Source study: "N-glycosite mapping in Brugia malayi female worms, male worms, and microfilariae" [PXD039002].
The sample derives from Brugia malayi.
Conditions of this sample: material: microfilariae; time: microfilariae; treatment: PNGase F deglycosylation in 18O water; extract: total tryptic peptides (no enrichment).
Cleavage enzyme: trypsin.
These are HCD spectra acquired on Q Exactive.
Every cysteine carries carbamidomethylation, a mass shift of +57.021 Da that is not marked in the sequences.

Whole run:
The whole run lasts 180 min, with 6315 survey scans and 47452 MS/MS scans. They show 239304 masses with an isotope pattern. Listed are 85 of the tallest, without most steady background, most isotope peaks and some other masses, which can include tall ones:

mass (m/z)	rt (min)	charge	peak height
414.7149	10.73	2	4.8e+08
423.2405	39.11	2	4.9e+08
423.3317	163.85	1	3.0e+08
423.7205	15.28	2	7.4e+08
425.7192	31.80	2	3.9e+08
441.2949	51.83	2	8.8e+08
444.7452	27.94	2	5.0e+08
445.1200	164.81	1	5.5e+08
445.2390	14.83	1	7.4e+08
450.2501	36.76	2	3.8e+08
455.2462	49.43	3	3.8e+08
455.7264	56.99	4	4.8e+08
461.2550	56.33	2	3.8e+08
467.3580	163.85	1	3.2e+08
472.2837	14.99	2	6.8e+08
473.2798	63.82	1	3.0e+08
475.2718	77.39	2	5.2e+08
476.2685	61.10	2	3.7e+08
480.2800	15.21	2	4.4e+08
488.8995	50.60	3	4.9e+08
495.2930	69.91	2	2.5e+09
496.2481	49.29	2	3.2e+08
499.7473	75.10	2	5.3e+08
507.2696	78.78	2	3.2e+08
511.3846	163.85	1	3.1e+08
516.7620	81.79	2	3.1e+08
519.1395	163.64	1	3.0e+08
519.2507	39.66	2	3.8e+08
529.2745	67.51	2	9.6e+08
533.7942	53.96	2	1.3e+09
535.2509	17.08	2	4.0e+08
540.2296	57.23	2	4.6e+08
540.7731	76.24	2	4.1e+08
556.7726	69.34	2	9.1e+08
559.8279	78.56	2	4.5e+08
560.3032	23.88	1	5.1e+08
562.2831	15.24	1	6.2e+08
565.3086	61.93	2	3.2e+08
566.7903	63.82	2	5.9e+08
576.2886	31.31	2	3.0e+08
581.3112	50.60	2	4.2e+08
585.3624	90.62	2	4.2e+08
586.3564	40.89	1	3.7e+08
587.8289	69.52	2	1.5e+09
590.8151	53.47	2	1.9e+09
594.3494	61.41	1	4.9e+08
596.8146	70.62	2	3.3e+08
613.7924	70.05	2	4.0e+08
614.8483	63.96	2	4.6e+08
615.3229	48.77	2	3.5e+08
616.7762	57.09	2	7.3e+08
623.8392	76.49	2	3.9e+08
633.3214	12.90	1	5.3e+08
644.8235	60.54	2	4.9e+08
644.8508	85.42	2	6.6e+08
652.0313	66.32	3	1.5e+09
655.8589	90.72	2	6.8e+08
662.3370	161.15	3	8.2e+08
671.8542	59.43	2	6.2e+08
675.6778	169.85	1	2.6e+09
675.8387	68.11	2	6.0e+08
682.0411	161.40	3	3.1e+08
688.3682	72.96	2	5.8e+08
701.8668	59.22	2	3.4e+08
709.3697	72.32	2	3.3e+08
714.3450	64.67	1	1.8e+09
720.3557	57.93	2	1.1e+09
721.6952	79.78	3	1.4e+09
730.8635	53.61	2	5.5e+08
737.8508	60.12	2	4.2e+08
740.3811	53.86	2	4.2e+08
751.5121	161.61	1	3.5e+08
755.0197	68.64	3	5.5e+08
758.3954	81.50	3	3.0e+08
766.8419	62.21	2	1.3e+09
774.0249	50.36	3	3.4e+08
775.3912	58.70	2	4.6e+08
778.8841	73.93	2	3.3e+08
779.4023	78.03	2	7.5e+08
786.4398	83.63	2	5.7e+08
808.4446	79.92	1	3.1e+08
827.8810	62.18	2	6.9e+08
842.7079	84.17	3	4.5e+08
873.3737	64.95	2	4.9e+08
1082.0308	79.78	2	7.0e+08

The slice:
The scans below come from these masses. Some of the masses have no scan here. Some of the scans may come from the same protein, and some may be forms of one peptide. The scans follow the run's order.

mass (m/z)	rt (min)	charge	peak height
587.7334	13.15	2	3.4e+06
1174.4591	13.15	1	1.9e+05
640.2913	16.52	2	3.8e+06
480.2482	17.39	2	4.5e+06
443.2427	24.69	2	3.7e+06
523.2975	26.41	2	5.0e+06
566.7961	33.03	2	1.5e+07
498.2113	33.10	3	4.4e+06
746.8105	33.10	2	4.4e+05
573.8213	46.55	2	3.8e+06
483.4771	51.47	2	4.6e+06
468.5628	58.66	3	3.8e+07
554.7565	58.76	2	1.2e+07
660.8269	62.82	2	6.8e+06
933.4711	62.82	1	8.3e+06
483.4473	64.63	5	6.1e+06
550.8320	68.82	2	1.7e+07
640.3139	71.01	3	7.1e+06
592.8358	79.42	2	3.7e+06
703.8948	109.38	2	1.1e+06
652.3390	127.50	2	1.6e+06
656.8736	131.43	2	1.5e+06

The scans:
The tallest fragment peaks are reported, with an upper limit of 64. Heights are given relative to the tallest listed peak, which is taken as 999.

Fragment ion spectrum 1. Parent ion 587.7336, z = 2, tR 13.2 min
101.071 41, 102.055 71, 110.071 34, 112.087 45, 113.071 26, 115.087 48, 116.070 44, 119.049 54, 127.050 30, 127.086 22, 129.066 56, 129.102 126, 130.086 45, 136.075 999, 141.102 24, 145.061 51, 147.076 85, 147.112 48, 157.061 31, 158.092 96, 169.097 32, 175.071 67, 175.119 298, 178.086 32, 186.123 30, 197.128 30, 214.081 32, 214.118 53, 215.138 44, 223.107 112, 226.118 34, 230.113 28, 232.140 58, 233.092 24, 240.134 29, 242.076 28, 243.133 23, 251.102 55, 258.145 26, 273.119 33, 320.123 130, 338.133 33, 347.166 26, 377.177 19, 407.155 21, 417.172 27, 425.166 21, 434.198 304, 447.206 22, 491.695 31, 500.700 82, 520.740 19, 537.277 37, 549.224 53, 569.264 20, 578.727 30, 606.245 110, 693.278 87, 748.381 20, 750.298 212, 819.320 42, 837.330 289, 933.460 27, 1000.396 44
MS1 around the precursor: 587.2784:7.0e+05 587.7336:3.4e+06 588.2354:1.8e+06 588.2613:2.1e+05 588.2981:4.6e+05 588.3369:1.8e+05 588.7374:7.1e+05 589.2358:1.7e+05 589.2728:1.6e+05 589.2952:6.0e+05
Matched peaks: 175.119 (y1 +R), 377.177 (y3 +SD), 434.198 (y4 +G), 549.224 (y5 +N(deam)), 606.245 (y6 +G), 693.278 (y7 +S), 750.298 (y8 +G), 837.330 (y9 +S), 1000.396 (y10 +Y), 500.700 (y10 2+), 175.071 (b2 +SS), 338.133 (b3 +Y), 425.166 (b4 +S), 158.092 (y1-NH3), 273.119 (y2-NH3), 417.172 (y4-NH3), 819.320 (y9-H2O), 491.695 (y10-H2O 2+), 157.061 (b2-H2O), 320.123 (b3-H2O), 407.155 (b4-H2O), 147.076 (a2), 578.727 (parent-H2O 2+), 127.050 (int(SG-H2O)), 145.061 (int(SG)), 223.107 (int(SY-CO)), 233.092 (int(SY-H2O)), 251.102 (int(SY)), 112.087 (immonium R-NH3), 136.075 (immonium Y)
Top hit: SSYSGSGN(deam)GSDR
Conf.: almost certain

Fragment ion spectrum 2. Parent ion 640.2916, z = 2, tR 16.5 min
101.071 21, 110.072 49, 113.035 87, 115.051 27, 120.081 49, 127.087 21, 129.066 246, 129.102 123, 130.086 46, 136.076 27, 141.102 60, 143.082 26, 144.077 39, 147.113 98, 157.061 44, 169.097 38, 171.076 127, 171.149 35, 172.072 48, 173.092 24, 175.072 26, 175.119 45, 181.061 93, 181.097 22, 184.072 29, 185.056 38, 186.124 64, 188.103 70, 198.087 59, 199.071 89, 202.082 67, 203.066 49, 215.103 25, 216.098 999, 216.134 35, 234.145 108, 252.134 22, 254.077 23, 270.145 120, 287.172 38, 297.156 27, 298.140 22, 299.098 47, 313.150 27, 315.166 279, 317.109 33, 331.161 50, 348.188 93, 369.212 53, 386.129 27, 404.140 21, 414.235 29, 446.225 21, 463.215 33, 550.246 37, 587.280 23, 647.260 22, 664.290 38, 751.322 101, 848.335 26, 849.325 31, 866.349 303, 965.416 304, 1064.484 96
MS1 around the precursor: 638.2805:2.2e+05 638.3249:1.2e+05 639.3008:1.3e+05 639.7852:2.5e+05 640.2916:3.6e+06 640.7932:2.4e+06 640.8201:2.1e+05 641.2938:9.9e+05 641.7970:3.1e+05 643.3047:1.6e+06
Matched peaks: 147.113 (y1 +K), 234.145 (y2 +S), 348.188 (y3 +N), 463.215 (y4 +D), 550.246 (y5 +S), 664.290 (y6 +N), 751.322 (y7 +S), 866.349 (y8 +D), 965.416 (y9 +V), 1064.484 (y10 +V), 216.098 (b2 +TN), 315.166 (b3 +V), 414.235 (b4 +V), 129.102 (y1-H2O), 130.086 (y1-NH3), 216.134 (y2-H2O), 331.161 (y3-NH3), 647.260 (y6-NH3), 848.335 (y8-H2O), 849.325 (y8-NH3), 198.087 (b2-H2O), 199.071 (b2-NH3), 297.156 (b3-H2O), 298.140 (b3-NH3), 188.103 (a2), 287.172 (a3), 175.072 (int(DS-CO)), 184.072 (int(SN-H2O)), 185.056 (int(DS-H2O)), 202.082 (int(SN)), 203.066 (int(DS)), 215.103 (int(VD)), 299.098 (int(DSN-H2O)), 317.109 (int(DSN)), 404.140 (int(DSNS))
Top hit: TNVVDSNSDNSK
Conf.: almost certain

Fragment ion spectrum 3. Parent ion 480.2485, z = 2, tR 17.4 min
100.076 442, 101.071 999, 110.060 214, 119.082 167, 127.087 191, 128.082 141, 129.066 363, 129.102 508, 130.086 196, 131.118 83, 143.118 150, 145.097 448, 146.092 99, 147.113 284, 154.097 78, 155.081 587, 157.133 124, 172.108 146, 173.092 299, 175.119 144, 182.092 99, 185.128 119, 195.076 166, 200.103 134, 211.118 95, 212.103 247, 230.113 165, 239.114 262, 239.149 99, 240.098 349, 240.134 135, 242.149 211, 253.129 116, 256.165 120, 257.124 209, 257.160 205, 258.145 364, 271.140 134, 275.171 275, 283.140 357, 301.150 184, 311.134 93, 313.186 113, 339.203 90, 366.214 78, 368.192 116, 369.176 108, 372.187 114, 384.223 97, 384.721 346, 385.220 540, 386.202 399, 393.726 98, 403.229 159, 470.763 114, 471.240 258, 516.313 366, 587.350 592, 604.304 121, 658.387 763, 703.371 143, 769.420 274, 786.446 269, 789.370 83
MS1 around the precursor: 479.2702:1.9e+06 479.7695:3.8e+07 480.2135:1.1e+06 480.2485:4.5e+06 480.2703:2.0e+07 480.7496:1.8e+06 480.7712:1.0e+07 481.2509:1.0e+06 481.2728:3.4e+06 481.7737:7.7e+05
Matched peaks: 175.119 (y1 +R), 604.304 (y5), 703.371 (y6 +V), 257.124 (b2 +QQ), 239.114 (b2-H2O), 240.098 (b2-NH3), 101.071 (a1), 471.240 (parent-H2O 2+)
Top hit: QQVNEVSR
Conf.: highly likely
Likely interfering peptide: ATQAALQQK, 2+, precursor 479.77. Ions: 147.113 (y1), 173.092 (b2), 275.171 (y2), 301.150 (b3), 372.187 (b4), 403.229 (y3), 516.313 (y4), 587.350 (y5), 658.387 (y6), 786.446 (y7)

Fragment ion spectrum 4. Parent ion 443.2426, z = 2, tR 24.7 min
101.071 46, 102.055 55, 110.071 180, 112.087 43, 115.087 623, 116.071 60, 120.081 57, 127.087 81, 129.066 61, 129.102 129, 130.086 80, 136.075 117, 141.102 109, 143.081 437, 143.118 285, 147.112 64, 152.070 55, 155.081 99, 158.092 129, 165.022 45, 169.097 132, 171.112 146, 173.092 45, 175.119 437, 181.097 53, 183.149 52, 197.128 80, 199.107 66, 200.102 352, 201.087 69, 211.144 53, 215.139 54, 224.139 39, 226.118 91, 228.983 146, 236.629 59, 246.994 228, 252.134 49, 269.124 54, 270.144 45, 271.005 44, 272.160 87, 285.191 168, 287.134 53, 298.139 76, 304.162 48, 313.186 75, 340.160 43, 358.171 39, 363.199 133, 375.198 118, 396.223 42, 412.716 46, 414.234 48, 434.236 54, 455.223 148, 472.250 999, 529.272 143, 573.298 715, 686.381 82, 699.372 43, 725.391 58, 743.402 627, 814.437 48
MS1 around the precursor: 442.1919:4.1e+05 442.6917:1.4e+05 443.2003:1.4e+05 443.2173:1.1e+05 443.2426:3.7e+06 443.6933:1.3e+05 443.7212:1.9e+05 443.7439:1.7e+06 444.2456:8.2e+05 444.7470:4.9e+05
Matched peaks: 175.119 (y1 +R), 304.162 (y2 +E), 375.198 (y3 +A), 472.250 (y4 +P), 236.629 (y4 2+), 573.298 (y5 +T), 686.381 (y6 +L), 743.402 (y7 +G), 814.437 (y8 +A), 143.081 (b2 +AA), 200.102 (b3 +G), 313.186 (b4 +L), 414.234 (b5 +T), 158.092 (y1-NH3), 287.134 (y2-NH3), 358.171 (y3-NH3), 455.223 (y4-NH3), 725.391 (y7-H2O), 363.199 (y7-H2O 2+), 396.223 (b5-H2O), 115.087 (a2), 285.191 (a4), 434.236 (parent-H2O 2+), 101.071 (int(AG-CO)), 129.066 (int(AG)), 141.102 (int(PA-CO)), 143.118 (int(GL-CO)), 169.097 (int(PA)), 171.112 (int(GL)), 173.092 (int(AE-CO)), 181.097 (int(TP-H2O)), 197.128 (int(LT-H2O)), 199.107 (int(TP)), 201.087 (int(AE)), 215.139 (int(LT)), 252.134 (int(TPA-H2O)), 270.144 (int(TPA)), 272.160 (int(GLT)), 298.139 (int(PAE)), 102.055 (immonium E), 112.087 (immonium R-NH3)
Top hit: AAGLTPAER
Conf.: almost certain

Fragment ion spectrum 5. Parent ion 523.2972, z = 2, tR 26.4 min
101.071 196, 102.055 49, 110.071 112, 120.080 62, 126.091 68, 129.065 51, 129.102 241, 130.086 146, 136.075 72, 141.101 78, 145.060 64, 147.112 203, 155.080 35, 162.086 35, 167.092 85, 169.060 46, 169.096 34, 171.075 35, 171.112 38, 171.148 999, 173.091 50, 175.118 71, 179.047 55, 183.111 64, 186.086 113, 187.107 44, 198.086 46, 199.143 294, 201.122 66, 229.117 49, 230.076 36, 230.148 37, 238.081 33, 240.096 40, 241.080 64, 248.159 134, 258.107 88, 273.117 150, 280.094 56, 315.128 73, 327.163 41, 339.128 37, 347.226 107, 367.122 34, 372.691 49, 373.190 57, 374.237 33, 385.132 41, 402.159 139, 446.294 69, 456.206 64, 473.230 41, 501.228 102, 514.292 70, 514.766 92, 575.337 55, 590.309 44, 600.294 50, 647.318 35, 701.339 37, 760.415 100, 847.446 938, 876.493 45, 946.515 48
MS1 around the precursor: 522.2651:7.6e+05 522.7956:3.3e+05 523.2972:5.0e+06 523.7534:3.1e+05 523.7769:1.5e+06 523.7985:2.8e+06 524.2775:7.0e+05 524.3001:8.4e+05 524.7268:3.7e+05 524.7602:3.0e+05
Matched peaks: 147.112 (y1 +K), 248.159 (y2 +T), 347.226 (y3 +V), 446.294 (y4 +V), 575.337 (y5 +E), 760.415 (y7 +GQ), 847.446 (y8 +S), 946.515 (y9 +V), 199.143 (b2 +VV), 600.294 (b6), 129.102 (y1-H2O), 130.086 (y1-NH3), 230.148 (y2-H2O), 171.148 (a2), 514.292 (parent-H2O 2+), 145.060 (int(SG)), 169.096 (int(VS-H2O)), 183.111 (int(VT-H2O)), 186.086 (int(GQ)), 187.107 (int(VS)), 201.122 (int(VT)), 229.117 (int(EV)), 240.096 (int(QE-H2O)), 258.107 (int(QE)), 273.117 (int(SGQ)), 315.128 (int(GQE)), 402.159 (int(SGQE)), 101.071 (immonium Q), 102.055 (immonium E)
Top hit: VVSGQEVVTK
Conf.: almost certain

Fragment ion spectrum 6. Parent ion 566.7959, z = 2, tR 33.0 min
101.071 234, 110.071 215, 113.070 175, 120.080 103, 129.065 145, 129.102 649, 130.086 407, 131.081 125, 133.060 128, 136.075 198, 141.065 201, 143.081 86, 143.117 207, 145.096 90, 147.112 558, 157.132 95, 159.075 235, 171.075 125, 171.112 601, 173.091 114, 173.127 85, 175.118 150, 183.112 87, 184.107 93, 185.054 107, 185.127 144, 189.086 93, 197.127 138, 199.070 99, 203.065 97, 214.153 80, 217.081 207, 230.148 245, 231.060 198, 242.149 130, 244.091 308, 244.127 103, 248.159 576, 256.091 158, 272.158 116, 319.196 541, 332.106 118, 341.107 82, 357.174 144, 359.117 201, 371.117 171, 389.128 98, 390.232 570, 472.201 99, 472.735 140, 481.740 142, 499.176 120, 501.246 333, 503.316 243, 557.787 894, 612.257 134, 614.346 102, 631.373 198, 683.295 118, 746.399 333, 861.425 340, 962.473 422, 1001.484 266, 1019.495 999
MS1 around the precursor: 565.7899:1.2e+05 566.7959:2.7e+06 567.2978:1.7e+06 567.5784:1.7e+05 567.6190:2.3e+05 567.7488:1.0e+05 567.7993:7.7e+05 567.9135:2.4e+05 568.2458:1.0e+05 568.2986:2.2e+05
Matched peaks: 147.112 (y1 +K), 248.159 (y2 +T), 319.196 (y3 +A), 390.232 (y4 +A), 503.316 (y5 +L), 631.373 (y6 +Q), 746.399 (y7 +D), 861.425 (y8 +D), 962.473 (y9 +T), 481.740 (y9 2+), 1019.495 (y10 +G), 171.112 (b2 +IG), 272.158 (b3 +T), 129.102 (y1-H2O), 130.086 (y1-NH3), 230.148 (y2-H2O), 614.346 (y6-NH3), 472.735 (y9-H2O 2+), 1001.484 (y10-H2O), 501.246 (y10-H2O 2+), 612.257 (b6-H2O), 143.117 (a2), 557.787 (parent-H2O 2+), 131.081 (int(GT-CO)), 141.065 (int(GT-H2O)), 143.081 (int(AA)), 145.096 (int(AT-CO)), 157.132 (int(LA-CO)), 159.075 (int(GT)), 173.091 (int(AT)), 185.127 (int(LA)), 189.086 (int(TD-CO)), 199.070 (int(TD-H2O)), 203.065 (int(DD-CO)), 214.153 (int(QL-CO)), 217.081 (int(TD)), 231.060 (int(DD)), 242.149 (int(QL)), 244.091 (int(DQ)), 244.127 (int(AAT)), 332.106 (int(TDD)), 357.174 (int(DQL)), 359.117 (int(DDQ)), 389.128 (int(GTDD)), 472.201 (int(DDQL)), 101.071 (immonium Q)
Top hit: IGTDDQLAATK
Conf.: almost certain

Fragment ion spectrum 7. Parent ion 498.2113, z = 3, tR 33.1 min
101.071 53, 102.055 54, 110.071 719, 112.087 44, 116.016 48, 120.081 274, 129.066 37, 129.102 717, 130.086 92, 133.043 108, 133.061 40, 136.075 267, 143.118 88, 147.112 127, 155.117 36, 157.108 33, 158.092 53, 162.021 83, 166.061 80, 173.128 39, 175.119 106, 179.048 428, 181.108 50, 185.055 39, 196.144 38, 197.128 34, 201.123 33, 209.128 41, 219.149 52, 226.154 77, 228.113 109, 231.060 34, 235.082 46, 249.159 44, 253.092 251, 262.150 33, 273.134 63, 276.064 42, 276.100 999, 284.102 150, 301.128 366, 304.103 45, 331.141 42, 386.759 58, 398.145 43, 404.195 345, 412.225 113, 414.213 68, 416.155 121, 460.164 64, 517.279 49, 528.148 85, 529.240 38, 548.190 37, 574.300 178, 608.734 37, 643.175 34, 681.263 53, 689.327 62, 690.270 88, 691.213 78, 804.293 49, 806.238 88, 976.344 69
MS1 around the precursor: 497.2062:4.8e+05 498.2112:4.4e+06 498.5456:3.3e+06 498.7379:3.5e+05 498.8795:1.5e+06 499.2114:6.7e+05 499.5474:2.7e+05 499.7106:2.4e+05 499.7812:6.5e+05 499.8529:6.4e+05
Matched peaks: 179.048 (y1 +C), 276.100 (y2 +P), 404.195 (y3 +K), 517.279 (y4 +I), 574.300 (y5 +G), 689.327 (y6 +D), 608.734 (y10 2+), 690.270 (y11 2+ +Y), 414.213 (b3 +IYH), 529.240 (b4 +D), 804.293 (b6 +CD), 460.164 (b7 2+ +D), 976.344 (b8 +G), 681.263 (y11-H2O 2+), 249.159 (a2), 226.154 (int(KP)), 231.060 (int(DD)), 253.092 (int(HD)), 273.134 (int(YH-CO)), 276.064 (int(DC)), 301.128 (int(YH)), 416.155 (int(YHD)), 528.148 (int(HDCD)), 110.071 (immonium H), 133.043 (immonium C(cam)), 136.075 (immonium Y)
Top hit: IYHDCDDGIKPC
Conf.: almost certain

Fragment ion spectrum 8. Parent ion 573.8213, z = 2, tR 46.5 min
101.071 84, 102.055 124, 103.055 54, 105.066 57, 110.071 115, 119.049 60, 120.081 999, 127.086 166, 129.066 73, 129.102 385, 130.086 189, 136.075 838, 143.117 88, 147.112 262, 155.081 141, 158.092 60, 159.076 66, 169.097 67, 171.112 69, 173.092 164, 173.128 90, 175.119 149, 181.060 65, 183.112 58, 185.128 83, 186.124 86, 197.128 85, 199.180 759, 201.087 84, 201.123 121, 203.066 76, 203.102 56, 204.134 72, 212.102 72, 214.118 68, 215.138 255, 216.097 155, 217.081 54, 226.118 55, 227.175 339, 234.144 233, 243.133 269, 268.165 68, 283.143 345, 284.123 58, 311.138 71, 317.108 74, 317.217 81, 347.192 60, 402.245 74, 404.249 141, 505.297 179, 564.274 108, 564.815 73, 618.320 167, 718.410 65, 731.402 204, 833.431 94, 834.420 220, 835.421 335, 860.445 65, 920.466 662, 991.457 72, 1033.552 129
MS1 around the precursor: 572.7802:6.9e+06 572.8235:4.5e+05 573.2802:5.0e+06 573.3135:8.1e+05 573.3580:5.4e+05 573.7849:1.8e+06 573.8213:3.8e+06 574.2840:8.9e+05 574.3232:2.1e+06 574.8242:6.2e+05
Matched peaks: 147.112 (y1 +K), 234.144 (y2 +S), 404.249 (y4 +GI), 505.297 (y5 +T), 718.410 (y7 +NV), 833.431 (y8 +D), 920.466 (y9 +S), 1033.552 (y10 +L), 227.175 (b2 +IL), 129.102 (y1-H2O), 130.086 (y1-NH3), 199.180 (a2), 564.815 (parent-H2O 2+), 317.108 (int(SDN))
Top hit: ILSDNVTGISK
Conf.: almost certain

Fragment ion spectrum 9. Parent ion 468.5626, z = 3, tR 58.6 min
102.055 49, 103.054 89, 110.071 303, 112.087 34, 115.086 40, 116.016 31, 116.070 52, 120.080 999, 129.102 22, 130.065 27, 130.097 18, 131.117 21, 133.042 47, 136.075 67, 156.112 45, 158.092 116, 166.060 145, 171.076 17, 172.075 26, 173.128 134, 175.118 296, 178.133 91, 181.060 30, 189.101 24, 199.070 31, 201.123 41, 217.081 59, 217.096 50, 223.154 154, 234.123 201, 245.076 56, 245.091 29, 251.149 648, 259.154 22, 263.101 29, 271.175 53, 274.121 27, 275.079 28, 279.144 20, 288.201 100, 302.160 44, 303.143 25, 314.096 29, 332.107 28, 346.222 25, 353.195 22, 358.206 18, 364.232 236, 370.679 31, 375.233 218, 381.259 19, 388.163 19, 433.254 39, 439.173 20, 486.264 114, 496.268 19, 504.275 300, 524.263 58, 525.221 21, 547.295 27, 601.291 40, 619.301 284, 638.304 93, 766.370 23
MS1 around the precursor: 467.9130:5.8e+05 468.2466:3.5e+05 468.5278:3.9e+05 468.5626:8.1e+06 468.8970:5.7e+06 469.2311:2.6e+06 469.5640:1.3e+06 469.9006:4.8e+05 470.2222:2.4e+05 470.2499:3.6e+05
Matched peaks: 175.118 (y1 +R), 288.201 (y2 +L), 375.233 (y3 +S), 504.275 (y4 +E), 619.301 (y5 +D), 766.370 (y6 +F), 251.149 (b2 +LH), 364.232 (b3 +I), 524.263 (b4 +C), 638.304 (b5 +N), 158.092 (y1-NH3), 271.175 (y2-NH3), 358.206 (y3-NH3), 486.264 (y4-H2O), 601.291 (y5-H2O), 346.222 (b3-H2O), 223.154 (a2), 496.268 (a4), 173.128 (int(SL-CO)), 199.070 (int(ES-H2O)), 201.123 (int(SL)), 217.081 (int(ES)), 245.076 (int(DE)), 263.101 (int(FD)), 274.121 (int(IC)), 275.079 (int(CN)), 314.096 (int(DES-H2O)), 332.107 (int(DES)), 388.163 (int(ICN)), 525.221 (int(HICN)), 102.055 (immonium E), 110.071 (immonium H), 112.087 (immonium R-NH3), 120.080 (immonium F), 133.042 (immonium C(cam))
Top hit: LHICNFDESLR
Conf.: almost certain

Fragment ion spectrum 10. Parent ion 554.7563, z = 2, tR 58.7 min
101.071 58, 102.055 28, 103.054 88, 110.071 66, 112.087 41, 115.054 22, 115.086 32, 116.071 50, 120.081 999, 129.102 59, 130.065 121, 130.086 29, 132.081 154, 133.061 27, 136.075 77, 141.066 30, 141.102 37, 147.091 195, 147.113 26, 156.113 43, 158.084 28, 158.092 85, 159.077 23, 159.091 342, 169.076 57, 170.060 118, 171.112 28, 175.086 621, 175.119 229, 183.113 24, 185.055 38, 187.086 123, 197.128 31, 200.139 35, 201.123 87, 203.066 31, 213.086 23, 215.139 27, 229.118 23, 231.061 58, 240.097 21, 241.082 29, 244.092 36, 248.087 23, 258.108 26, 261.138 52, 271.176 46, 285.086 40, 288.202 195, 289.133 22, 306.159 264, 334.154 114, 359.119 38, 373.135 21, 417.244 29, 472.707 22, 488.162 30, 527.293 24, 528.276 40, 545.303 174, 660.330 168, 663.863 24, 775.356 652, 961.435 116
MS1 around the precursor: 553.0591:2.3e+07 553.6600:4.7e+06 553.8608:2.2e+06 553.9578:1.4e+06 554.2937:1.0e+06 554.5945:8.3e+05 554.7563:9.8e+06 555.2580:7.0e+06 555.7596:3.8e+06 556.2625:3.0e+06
Matched peaks: 175.119 (y1 +R), 288.202 (y2 +L), 417.244 (y3 +E), 545.303 (y4 +Q), 660.330 (y5 +D), 775.356 (y6 +D), 961.435 (y7 +W), 334.154 (b2 +FW), 158.092 (y1-NH3), 271.176 (y2-NH3), 527.293 (y4-H2O), 528.276 (y4-NH3), 472.707 (y7-NH3 2+), 306.159 (a2), 203.066 (int(DD-CO)), 231.061 (int(DD)), 240.097 (int(QE-H2O)), 244.092 (int(DQ)), 258.108 (int(QE)), 359.119 (int(DDQ)), 373.135 (int(DQE)), 488.162 (int(DDQE)), 101.071 (immonium Q), 102.055 (immonium E), 112.087 (immonium R-NH3), 120.081 (immonium F), 159.091 (immonium W)
Top hit: FWDDQELR
Conf.: almost certain

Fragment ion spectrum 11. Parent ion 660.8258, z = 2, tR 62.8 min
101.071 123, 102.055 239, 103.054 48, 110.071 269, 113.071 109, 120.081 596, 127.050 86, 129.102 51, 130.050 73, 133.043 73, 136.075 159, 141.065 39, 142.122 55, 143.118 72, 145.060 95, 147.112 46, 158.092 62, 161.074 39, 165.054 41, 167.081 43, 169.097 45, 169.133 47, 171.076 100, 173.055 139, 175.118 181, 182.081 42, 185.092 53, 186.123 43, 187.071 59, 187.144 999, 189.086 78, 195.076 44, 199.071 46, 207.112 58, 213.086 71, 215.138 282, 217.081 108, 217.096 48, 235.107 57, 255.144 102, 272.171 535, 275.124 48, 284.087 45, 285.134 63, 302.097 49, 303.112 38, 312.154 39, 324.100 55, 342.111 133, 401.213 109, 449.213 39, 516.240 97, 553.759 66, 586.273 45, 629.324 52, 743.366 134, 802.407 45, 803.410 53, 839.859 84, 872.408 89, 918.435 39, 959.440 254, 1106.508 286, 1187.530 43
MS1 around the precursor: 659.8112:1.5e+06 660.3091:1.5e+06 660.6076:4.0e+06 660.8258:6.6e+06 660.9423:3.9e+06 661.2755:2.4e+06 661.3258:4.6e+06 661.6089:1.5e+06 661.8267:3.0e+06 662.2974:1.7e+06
Matched peaks: 175.118 (y1 +R), 272.171 (y2 +P), 401.213 (y3 +E), 516.240 (y4 +D), 629.324 (y5 +L), 743.366 (y6 +N), 872.408 (y7 +E), 959.440 (y8 +S), 1106.508 (y9 +F), 553.759 (y9 2+), 215.138 (b2 +TL), 158.092 (y1-NH3), 255.144 (y2-NH3), 187.144 (a2), 189.086 (int(SE-CO)), 199.071 (int(SE-H2O)), 207.112 (int(FS-CO)), 217.081 (int(SE)), 217.096 (int(FS-H2O)), 235.107 (int(FS)), 102.055 (immonium E), 120.081 (immonium F)
Top hit: TLFSENLDEPR
Conf.: almost certain

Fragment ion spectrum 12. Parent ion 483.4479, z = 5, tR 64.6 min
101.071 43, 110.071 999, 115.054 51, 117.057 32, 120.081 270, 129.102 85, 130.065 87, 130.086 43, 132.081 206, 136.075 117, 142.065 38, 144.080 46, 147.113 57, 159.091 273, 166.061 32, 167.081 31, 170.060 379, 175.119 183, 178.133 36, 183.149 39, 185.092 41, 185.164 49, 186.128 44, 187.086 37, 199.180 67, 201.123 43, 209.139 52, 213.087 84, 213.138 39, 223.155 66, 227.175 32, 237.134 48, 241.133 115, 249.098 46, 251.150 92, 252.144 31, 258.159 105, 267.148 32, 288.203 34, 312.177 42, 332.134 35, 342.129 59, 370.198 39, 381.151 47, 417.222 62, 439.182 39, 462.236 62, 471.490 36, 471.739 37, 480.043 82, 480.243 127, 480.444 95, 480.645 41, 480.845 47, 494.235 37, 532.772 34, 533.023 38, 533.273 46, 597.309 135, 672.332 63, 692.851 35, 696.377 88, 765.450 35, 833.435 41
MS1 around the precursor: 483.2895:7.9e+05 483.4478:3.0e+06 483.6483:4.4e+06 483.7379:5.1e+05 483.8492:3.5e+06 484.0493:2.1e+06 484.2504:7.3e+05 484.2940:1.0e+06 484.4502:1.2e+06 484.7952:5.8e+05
Matched peaks: 175.119 (y1 +R), 312.177 (y2 +H), 597.309 (y5 +DAV), 696.377 (y6 +V), 833.435 (y7 +H), 417.222 (y7 2+), 692.851 (y12 2+), 462.236 (y12 3+), 672.332 (y17 3+), 258.159 (a2), 480.043 (parent-NH3 5+), 342.129 (int(PDE)), 381.151 (int(DQH)), 439.182 (int(PDEP)), 494.235 (int(LDQH)), 101.071 (immonium Q), 110.071 (immonium H), 159.091 (immonium W), 480.243 (parent-NH3 5+ M+1), 480.444 (parent-NH3 5+ M+2), 480.645 (parent-NH3 5+ M+3)
Top hit: WVLDQHLHPDEPIHVDAVHR
Conf.: highly likely

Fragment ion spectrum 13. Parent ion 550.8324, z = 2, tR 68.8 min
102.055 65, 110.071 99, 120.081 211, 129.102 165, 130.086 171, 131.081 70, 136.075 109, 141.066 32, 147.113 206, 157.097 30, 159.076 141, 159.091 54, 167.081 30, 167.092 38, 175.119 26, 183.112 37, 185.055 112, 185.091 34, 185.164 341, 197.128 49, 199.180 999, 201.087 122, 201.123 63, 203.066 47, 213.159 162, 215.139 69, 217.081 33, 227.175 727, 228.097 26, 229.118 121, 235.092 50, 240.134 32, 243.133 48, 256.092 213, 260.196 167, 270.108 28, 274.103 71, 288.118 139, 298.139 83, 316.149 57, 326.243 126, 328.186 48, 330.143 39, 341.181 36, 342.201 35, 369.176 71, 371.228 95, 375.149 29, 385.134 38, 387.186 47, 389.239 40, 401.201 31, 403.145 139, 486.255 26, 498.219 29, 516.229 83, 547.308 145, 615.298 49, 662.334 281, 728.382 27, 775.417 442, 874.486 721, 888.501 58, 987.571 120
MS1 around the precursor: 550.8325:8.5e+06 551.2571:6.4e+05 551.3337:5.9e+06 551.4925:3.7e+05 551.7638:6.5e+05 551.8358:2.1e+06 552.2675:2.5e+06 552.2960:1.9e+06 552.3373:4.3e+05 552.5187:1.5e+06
Matched peaks: 147.113 (y1 +K), 260.196 (y2 +I), 389.239 (y3 +E), 547.308 (y5 +SA), 662.334 (y6 +D), 775.417 (y7 +L), 874.486 (y8 +V), 987.571 (y9 +L), 227.175 (b2 +IL), 326.243 (b3 +V), 129.102 (y1-H2O), 130.086 (y1-NH3), 371.228 (y3-H2O), 199.180 (a2), 131.081 (int(SA-CO)), 141.066 (int(SA-H2O)), 159.076 (int(SA)), 185.055 (int(DS-H2O)), 185.164 (int(LV-CO)), 201.087 (int(AE)), 201.123 (int(LD-CO)), 203.066 (int(DS)), 213.159 (int(LV)), 215.139 (int(EI-CO)), 229.118 (int(LD)), 243.133 (int(EI)), 256.092 (int(DSA-H2O)), 270.108 (int(SAE-H2O)), 274.103 (int(DSA)), 288.118 (int(SAE)), 298.139 (int(LDS-H2O)), 316.149 (int(LDS)), 328.186 (int(VLD)), 387.186 (int(LDSA)), 401.201 (int(SAEI)), 403.145 (int(DSAE)), 102.055 (immonium E)
Top hit: ILVLDSAEIK
Conf.: almost certain

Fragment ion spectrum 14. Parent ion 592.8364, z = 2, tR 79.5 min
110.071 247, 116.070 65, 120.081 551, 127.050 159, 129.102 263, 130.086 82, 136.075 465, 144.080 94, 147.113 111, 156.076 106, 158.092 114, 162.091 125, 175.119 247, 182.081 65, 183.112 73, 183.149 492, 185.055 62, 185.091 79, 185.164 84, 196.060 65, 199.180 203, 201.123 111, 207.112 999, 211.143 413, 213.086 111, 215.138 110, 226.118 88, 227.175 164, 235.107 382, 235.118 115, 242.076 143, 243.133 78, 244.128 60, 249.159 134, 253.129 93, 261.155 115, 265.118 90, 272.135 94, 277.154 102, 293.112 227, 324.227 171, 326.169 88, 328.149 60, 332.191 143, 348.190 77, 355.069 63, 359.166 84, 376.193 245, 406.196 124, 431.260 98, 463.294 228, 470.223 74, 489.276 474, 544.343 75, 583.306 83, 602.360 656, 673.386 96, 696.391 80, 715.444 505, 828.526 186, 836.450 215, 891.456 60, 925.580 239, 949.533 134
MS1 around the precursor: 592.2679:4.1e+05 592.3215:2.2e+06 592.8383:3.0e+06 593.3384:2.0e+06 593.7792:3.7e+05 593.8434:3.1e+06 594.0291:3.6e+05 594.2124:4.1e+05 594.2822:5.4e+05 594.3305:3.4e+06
Matched peaks: 175.119 (y1 +R), 376.193 (y3 +SN), 489.276 (y4 +L), 602.360 (y5 +L), 715.444 (y6 +L), 828.526 (y7 +L), 925.580 (y8 +P), 463.294 (y8 2+), 470.223 (b5), 583.306 (b6 +L), 696.391 (b7 +L), 158.092 (y1-NH3), 272.135 (y2-NH3), 359.166 (y3-NH3), 127.050 (b2-H2O), 242.076 (b3-H2O), 324.227 (int(PLL)), 326.169 (int(DPL))
Top hit: GSDPLLLLSNR
Conf.: almost certain

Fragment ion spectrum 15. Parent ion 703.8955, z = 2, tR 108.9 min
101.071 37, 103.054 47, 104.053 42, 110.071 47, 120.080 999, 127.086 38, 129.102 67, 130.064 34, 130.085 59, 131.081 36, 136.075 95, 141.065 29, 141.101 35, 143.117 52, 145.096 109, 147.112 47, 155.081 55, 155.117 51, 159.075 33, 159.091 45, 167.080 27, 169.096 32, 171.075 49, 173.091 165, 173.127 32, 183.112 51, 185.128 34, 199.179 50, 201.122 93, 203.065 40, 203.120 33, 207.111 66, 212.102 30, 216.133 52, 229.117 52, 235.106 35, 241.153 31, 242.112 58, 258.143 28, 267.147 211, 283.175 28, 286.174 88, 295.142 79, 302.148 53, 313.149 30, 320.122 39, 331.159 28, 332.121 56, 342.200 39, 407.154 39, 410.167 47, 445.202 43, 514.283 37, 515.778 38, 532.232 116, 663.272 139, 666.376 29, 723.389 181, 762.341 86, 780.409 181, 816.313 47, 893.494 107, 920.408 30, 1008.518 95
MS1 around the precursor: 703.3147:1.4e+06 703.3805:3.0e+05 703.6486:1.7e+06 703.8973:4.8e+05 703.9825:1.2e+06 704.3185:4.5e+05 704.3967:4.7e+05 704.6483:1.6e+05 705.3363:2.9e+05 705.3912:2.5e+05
Matched peaks: 302.148 (y2 +PW), 723.389 (y6), 780.409 (y7 +G), 893.494 (y8 +L), 1008.518 (y9 +D), 173.091 (b2 +TA), 286.174 (b3 +L), 514.283 (b5 +LD), 155.081 (b2-H2O), 666.376 (b7-H2O), 145.096 (a2), 342.200 (int(LLD)), 159.091 (immonium W)
Top hit: TALLDLGPPARPW
Conf.: almost certain

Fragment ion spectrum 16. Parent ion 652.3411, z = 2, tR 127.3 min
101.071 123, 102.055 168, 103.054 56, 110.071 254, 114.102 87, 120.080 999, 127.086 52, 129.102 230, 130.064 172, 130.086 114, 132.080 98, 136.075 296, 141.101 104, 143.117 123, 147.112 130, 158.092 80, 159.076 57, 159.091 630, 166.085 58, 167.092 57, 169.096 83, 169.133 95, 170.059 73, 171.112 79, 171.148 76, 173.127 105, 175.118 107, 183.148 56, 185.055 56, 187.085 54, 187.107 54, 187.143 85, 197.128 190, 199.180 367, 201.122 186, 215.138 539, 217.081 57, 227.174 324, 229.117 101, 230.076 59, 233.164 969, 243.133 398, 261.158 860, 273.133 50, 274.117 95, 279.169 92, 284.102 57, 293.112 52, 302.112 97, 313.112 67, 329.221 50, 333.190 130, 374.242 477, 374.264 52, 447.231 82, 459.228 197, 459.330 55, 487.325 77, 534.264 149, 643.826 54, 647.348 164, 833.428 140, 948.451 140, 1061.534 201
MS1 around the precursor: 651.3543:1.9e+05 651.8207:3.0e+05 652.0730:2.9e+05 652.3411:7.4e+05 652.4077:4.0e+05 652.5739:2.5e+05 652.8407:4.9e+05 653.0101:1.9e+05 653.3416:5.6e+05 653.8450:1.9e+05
Matched peaks: 147.112 (y1 +K), 333.190 (y2 +W), 447.231 (y3 +N), 534.264 (y4 +S), 647.348 (y5 +L), 833.428 (y6 +W), 948.451 (y7 +D), 1061.534 (y8 +L), 243.133 (b2 +LE), 129.102 (y1-H2O), 130.086 (y1-NH3), 215.138 (a2), 643.826 (parent-NH3 2+), 102.055 (immonium E), 159.091 (immonium W)
Top hit: LELDWLSNWK
Conf.: highly likely

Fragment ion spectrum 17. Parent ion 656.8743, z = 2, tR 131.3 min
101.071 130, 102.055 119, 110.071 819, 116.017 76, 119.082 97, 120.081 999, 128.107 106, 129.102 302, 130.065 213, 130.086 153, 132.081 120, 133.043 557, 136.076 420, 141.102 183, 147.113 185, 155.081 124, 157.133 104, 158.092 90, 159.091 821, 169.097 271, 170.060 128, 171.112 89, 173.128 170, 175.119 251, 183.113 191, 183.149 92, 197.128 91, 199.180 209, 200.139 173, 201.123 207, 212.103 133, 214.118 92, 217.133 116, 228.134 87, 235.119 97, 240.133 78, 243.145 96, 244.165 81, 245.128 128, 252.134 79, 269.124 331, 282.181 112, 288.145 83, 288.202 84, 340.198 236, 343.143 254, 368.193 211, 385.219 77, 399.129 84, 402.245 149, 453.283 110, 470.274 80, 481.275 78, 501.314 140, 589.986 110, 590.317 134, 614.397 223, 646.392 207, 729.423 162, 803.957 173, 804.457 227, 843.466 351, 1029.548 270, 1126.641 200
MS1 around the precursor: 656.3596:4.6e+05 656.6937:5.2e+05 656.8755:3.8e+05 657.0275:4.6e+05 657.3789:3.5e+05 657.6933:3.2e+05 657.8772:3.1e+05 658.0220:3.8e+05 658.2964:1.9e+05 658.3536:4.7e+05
Matched peaks: 175.119 (y1 +R), 288.202 (y2 +L), 402.245 (y3 +N), 501.314 (y4 +V), 614.397 (y5 +L), 729.423 (y6 +D), 843.466 (y7 +N), 1029.548 (y8 +W), 171.112 (b2 +LG), 470.274 (b4 +IW), 158.092 (y1-NH3), 385.219 (y3-NH3), 159.091 (immonium W)
Top hit: LGIWNDLVNLR
Conf.: almost certain

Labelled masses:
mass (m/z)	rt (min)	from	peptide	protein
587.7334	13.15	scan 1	SSYSGSGN(deam)GSDR	Bm10912, isoform f (A0A1I9G4T4)
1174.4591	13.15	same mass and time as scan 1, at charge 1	SSYSGSGN(deam)GSDR	Bm10912, isoform f (A0A1I9G4T4)
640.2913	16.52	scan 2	TNVVDSNSDNSK	CYP-1
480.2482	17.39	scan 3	QQVNEVSR	CYP-1
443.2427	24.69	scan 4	AAGLTPAER	Bm7553 (A0A0K0JSV6)
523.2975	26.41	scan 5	VVSGQEVVTK	CYP-1
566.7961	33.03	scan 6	IGTDDQLAATK	Bma-ttr-38
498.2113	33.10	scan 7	IYHDCDDGIKPC	Bma-ttr-38
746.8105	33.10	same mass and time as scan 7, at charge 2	IYHDCDDGIKPC	Bma-ttr-38
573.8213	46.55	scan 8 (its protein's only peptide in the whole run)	ILSDNVTGISK	bma-exc-7 (rests on one peptide)
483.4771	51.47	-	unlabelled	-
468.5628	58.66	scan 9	LHICNFDESLR	Bm10912, isoform f (A0A1I9G4T4)
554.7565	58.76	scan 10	FWDDQELR	Bm7553 (A0A0K0JSV6)
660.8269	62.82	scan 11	TLFSENLDEPR	Bm5765, isoform d (A0A1P6C6K0)
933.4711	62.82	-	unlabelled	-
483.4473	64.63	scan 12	WVLDQHLHPDEPIHVDAVHR	Bm7553 (A0A0K0JSV6)
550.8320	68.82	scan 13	ILVLDSAEIK	Bma-coq-6
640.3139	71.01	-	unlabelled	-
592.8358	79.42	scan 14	GSDPLLLLSNR	Bm5765, isoform d (A0A1P6C6K0)
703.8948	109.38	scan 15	TALLDLGPPARPW	Bm7553 (A0A0K0JSV6)
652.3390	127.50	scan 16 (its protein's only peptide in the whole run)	LELDWLSNWK	Microtubule-associated protein RP/EB family member 1 (A0A4E9FPH6) (rests on one peptide)
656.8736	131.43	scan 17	LGIWNDLVNLR	Bma-coq-6

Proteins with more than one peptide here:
- Scans 1 and 9: 2 peptides of Bm10912, isoform f (Bm10912, A0A1I9G4T4). These scans cover residues 488-498 and 618-629 of its 640 residues.
- Scans 2, 3 and 5: 3 peptides of Peptidyl-prolyl cis-trans isomerase 1 (CYP-1, Q27450). These scans cover residues 143-152, 629-640 and 677-684 of its 843 residues.
- Scans 4, 10, 12 and 15: 4 peptides of Bm7553 (Bm7553, A0A0K0JSV6). These scans cover residues 66-74, 80-99, 175-182 and 210-222 of its 222 residues.
- Scans 6 and 7: 2 peptides of BMA-TTR-38 (Bma-ttr-38, A0A0J9XP21). These scans cover residues 55-65 and 90-101 of its 144 residues.
- Scans 11 and 14: 2 peptides of Bm5765, isoform d (Bm5765, A0A1P6C6K0). These scans cover residues 483-493 and 607-617 of its 942 residues.
- Scans 13 and 17: 2 peptides of BMA-COQ-6, isoform a (Bma-coq-6, A0A1I9G3Q1). These scans cover residues 56-65 and 91-101 of its 433 residues.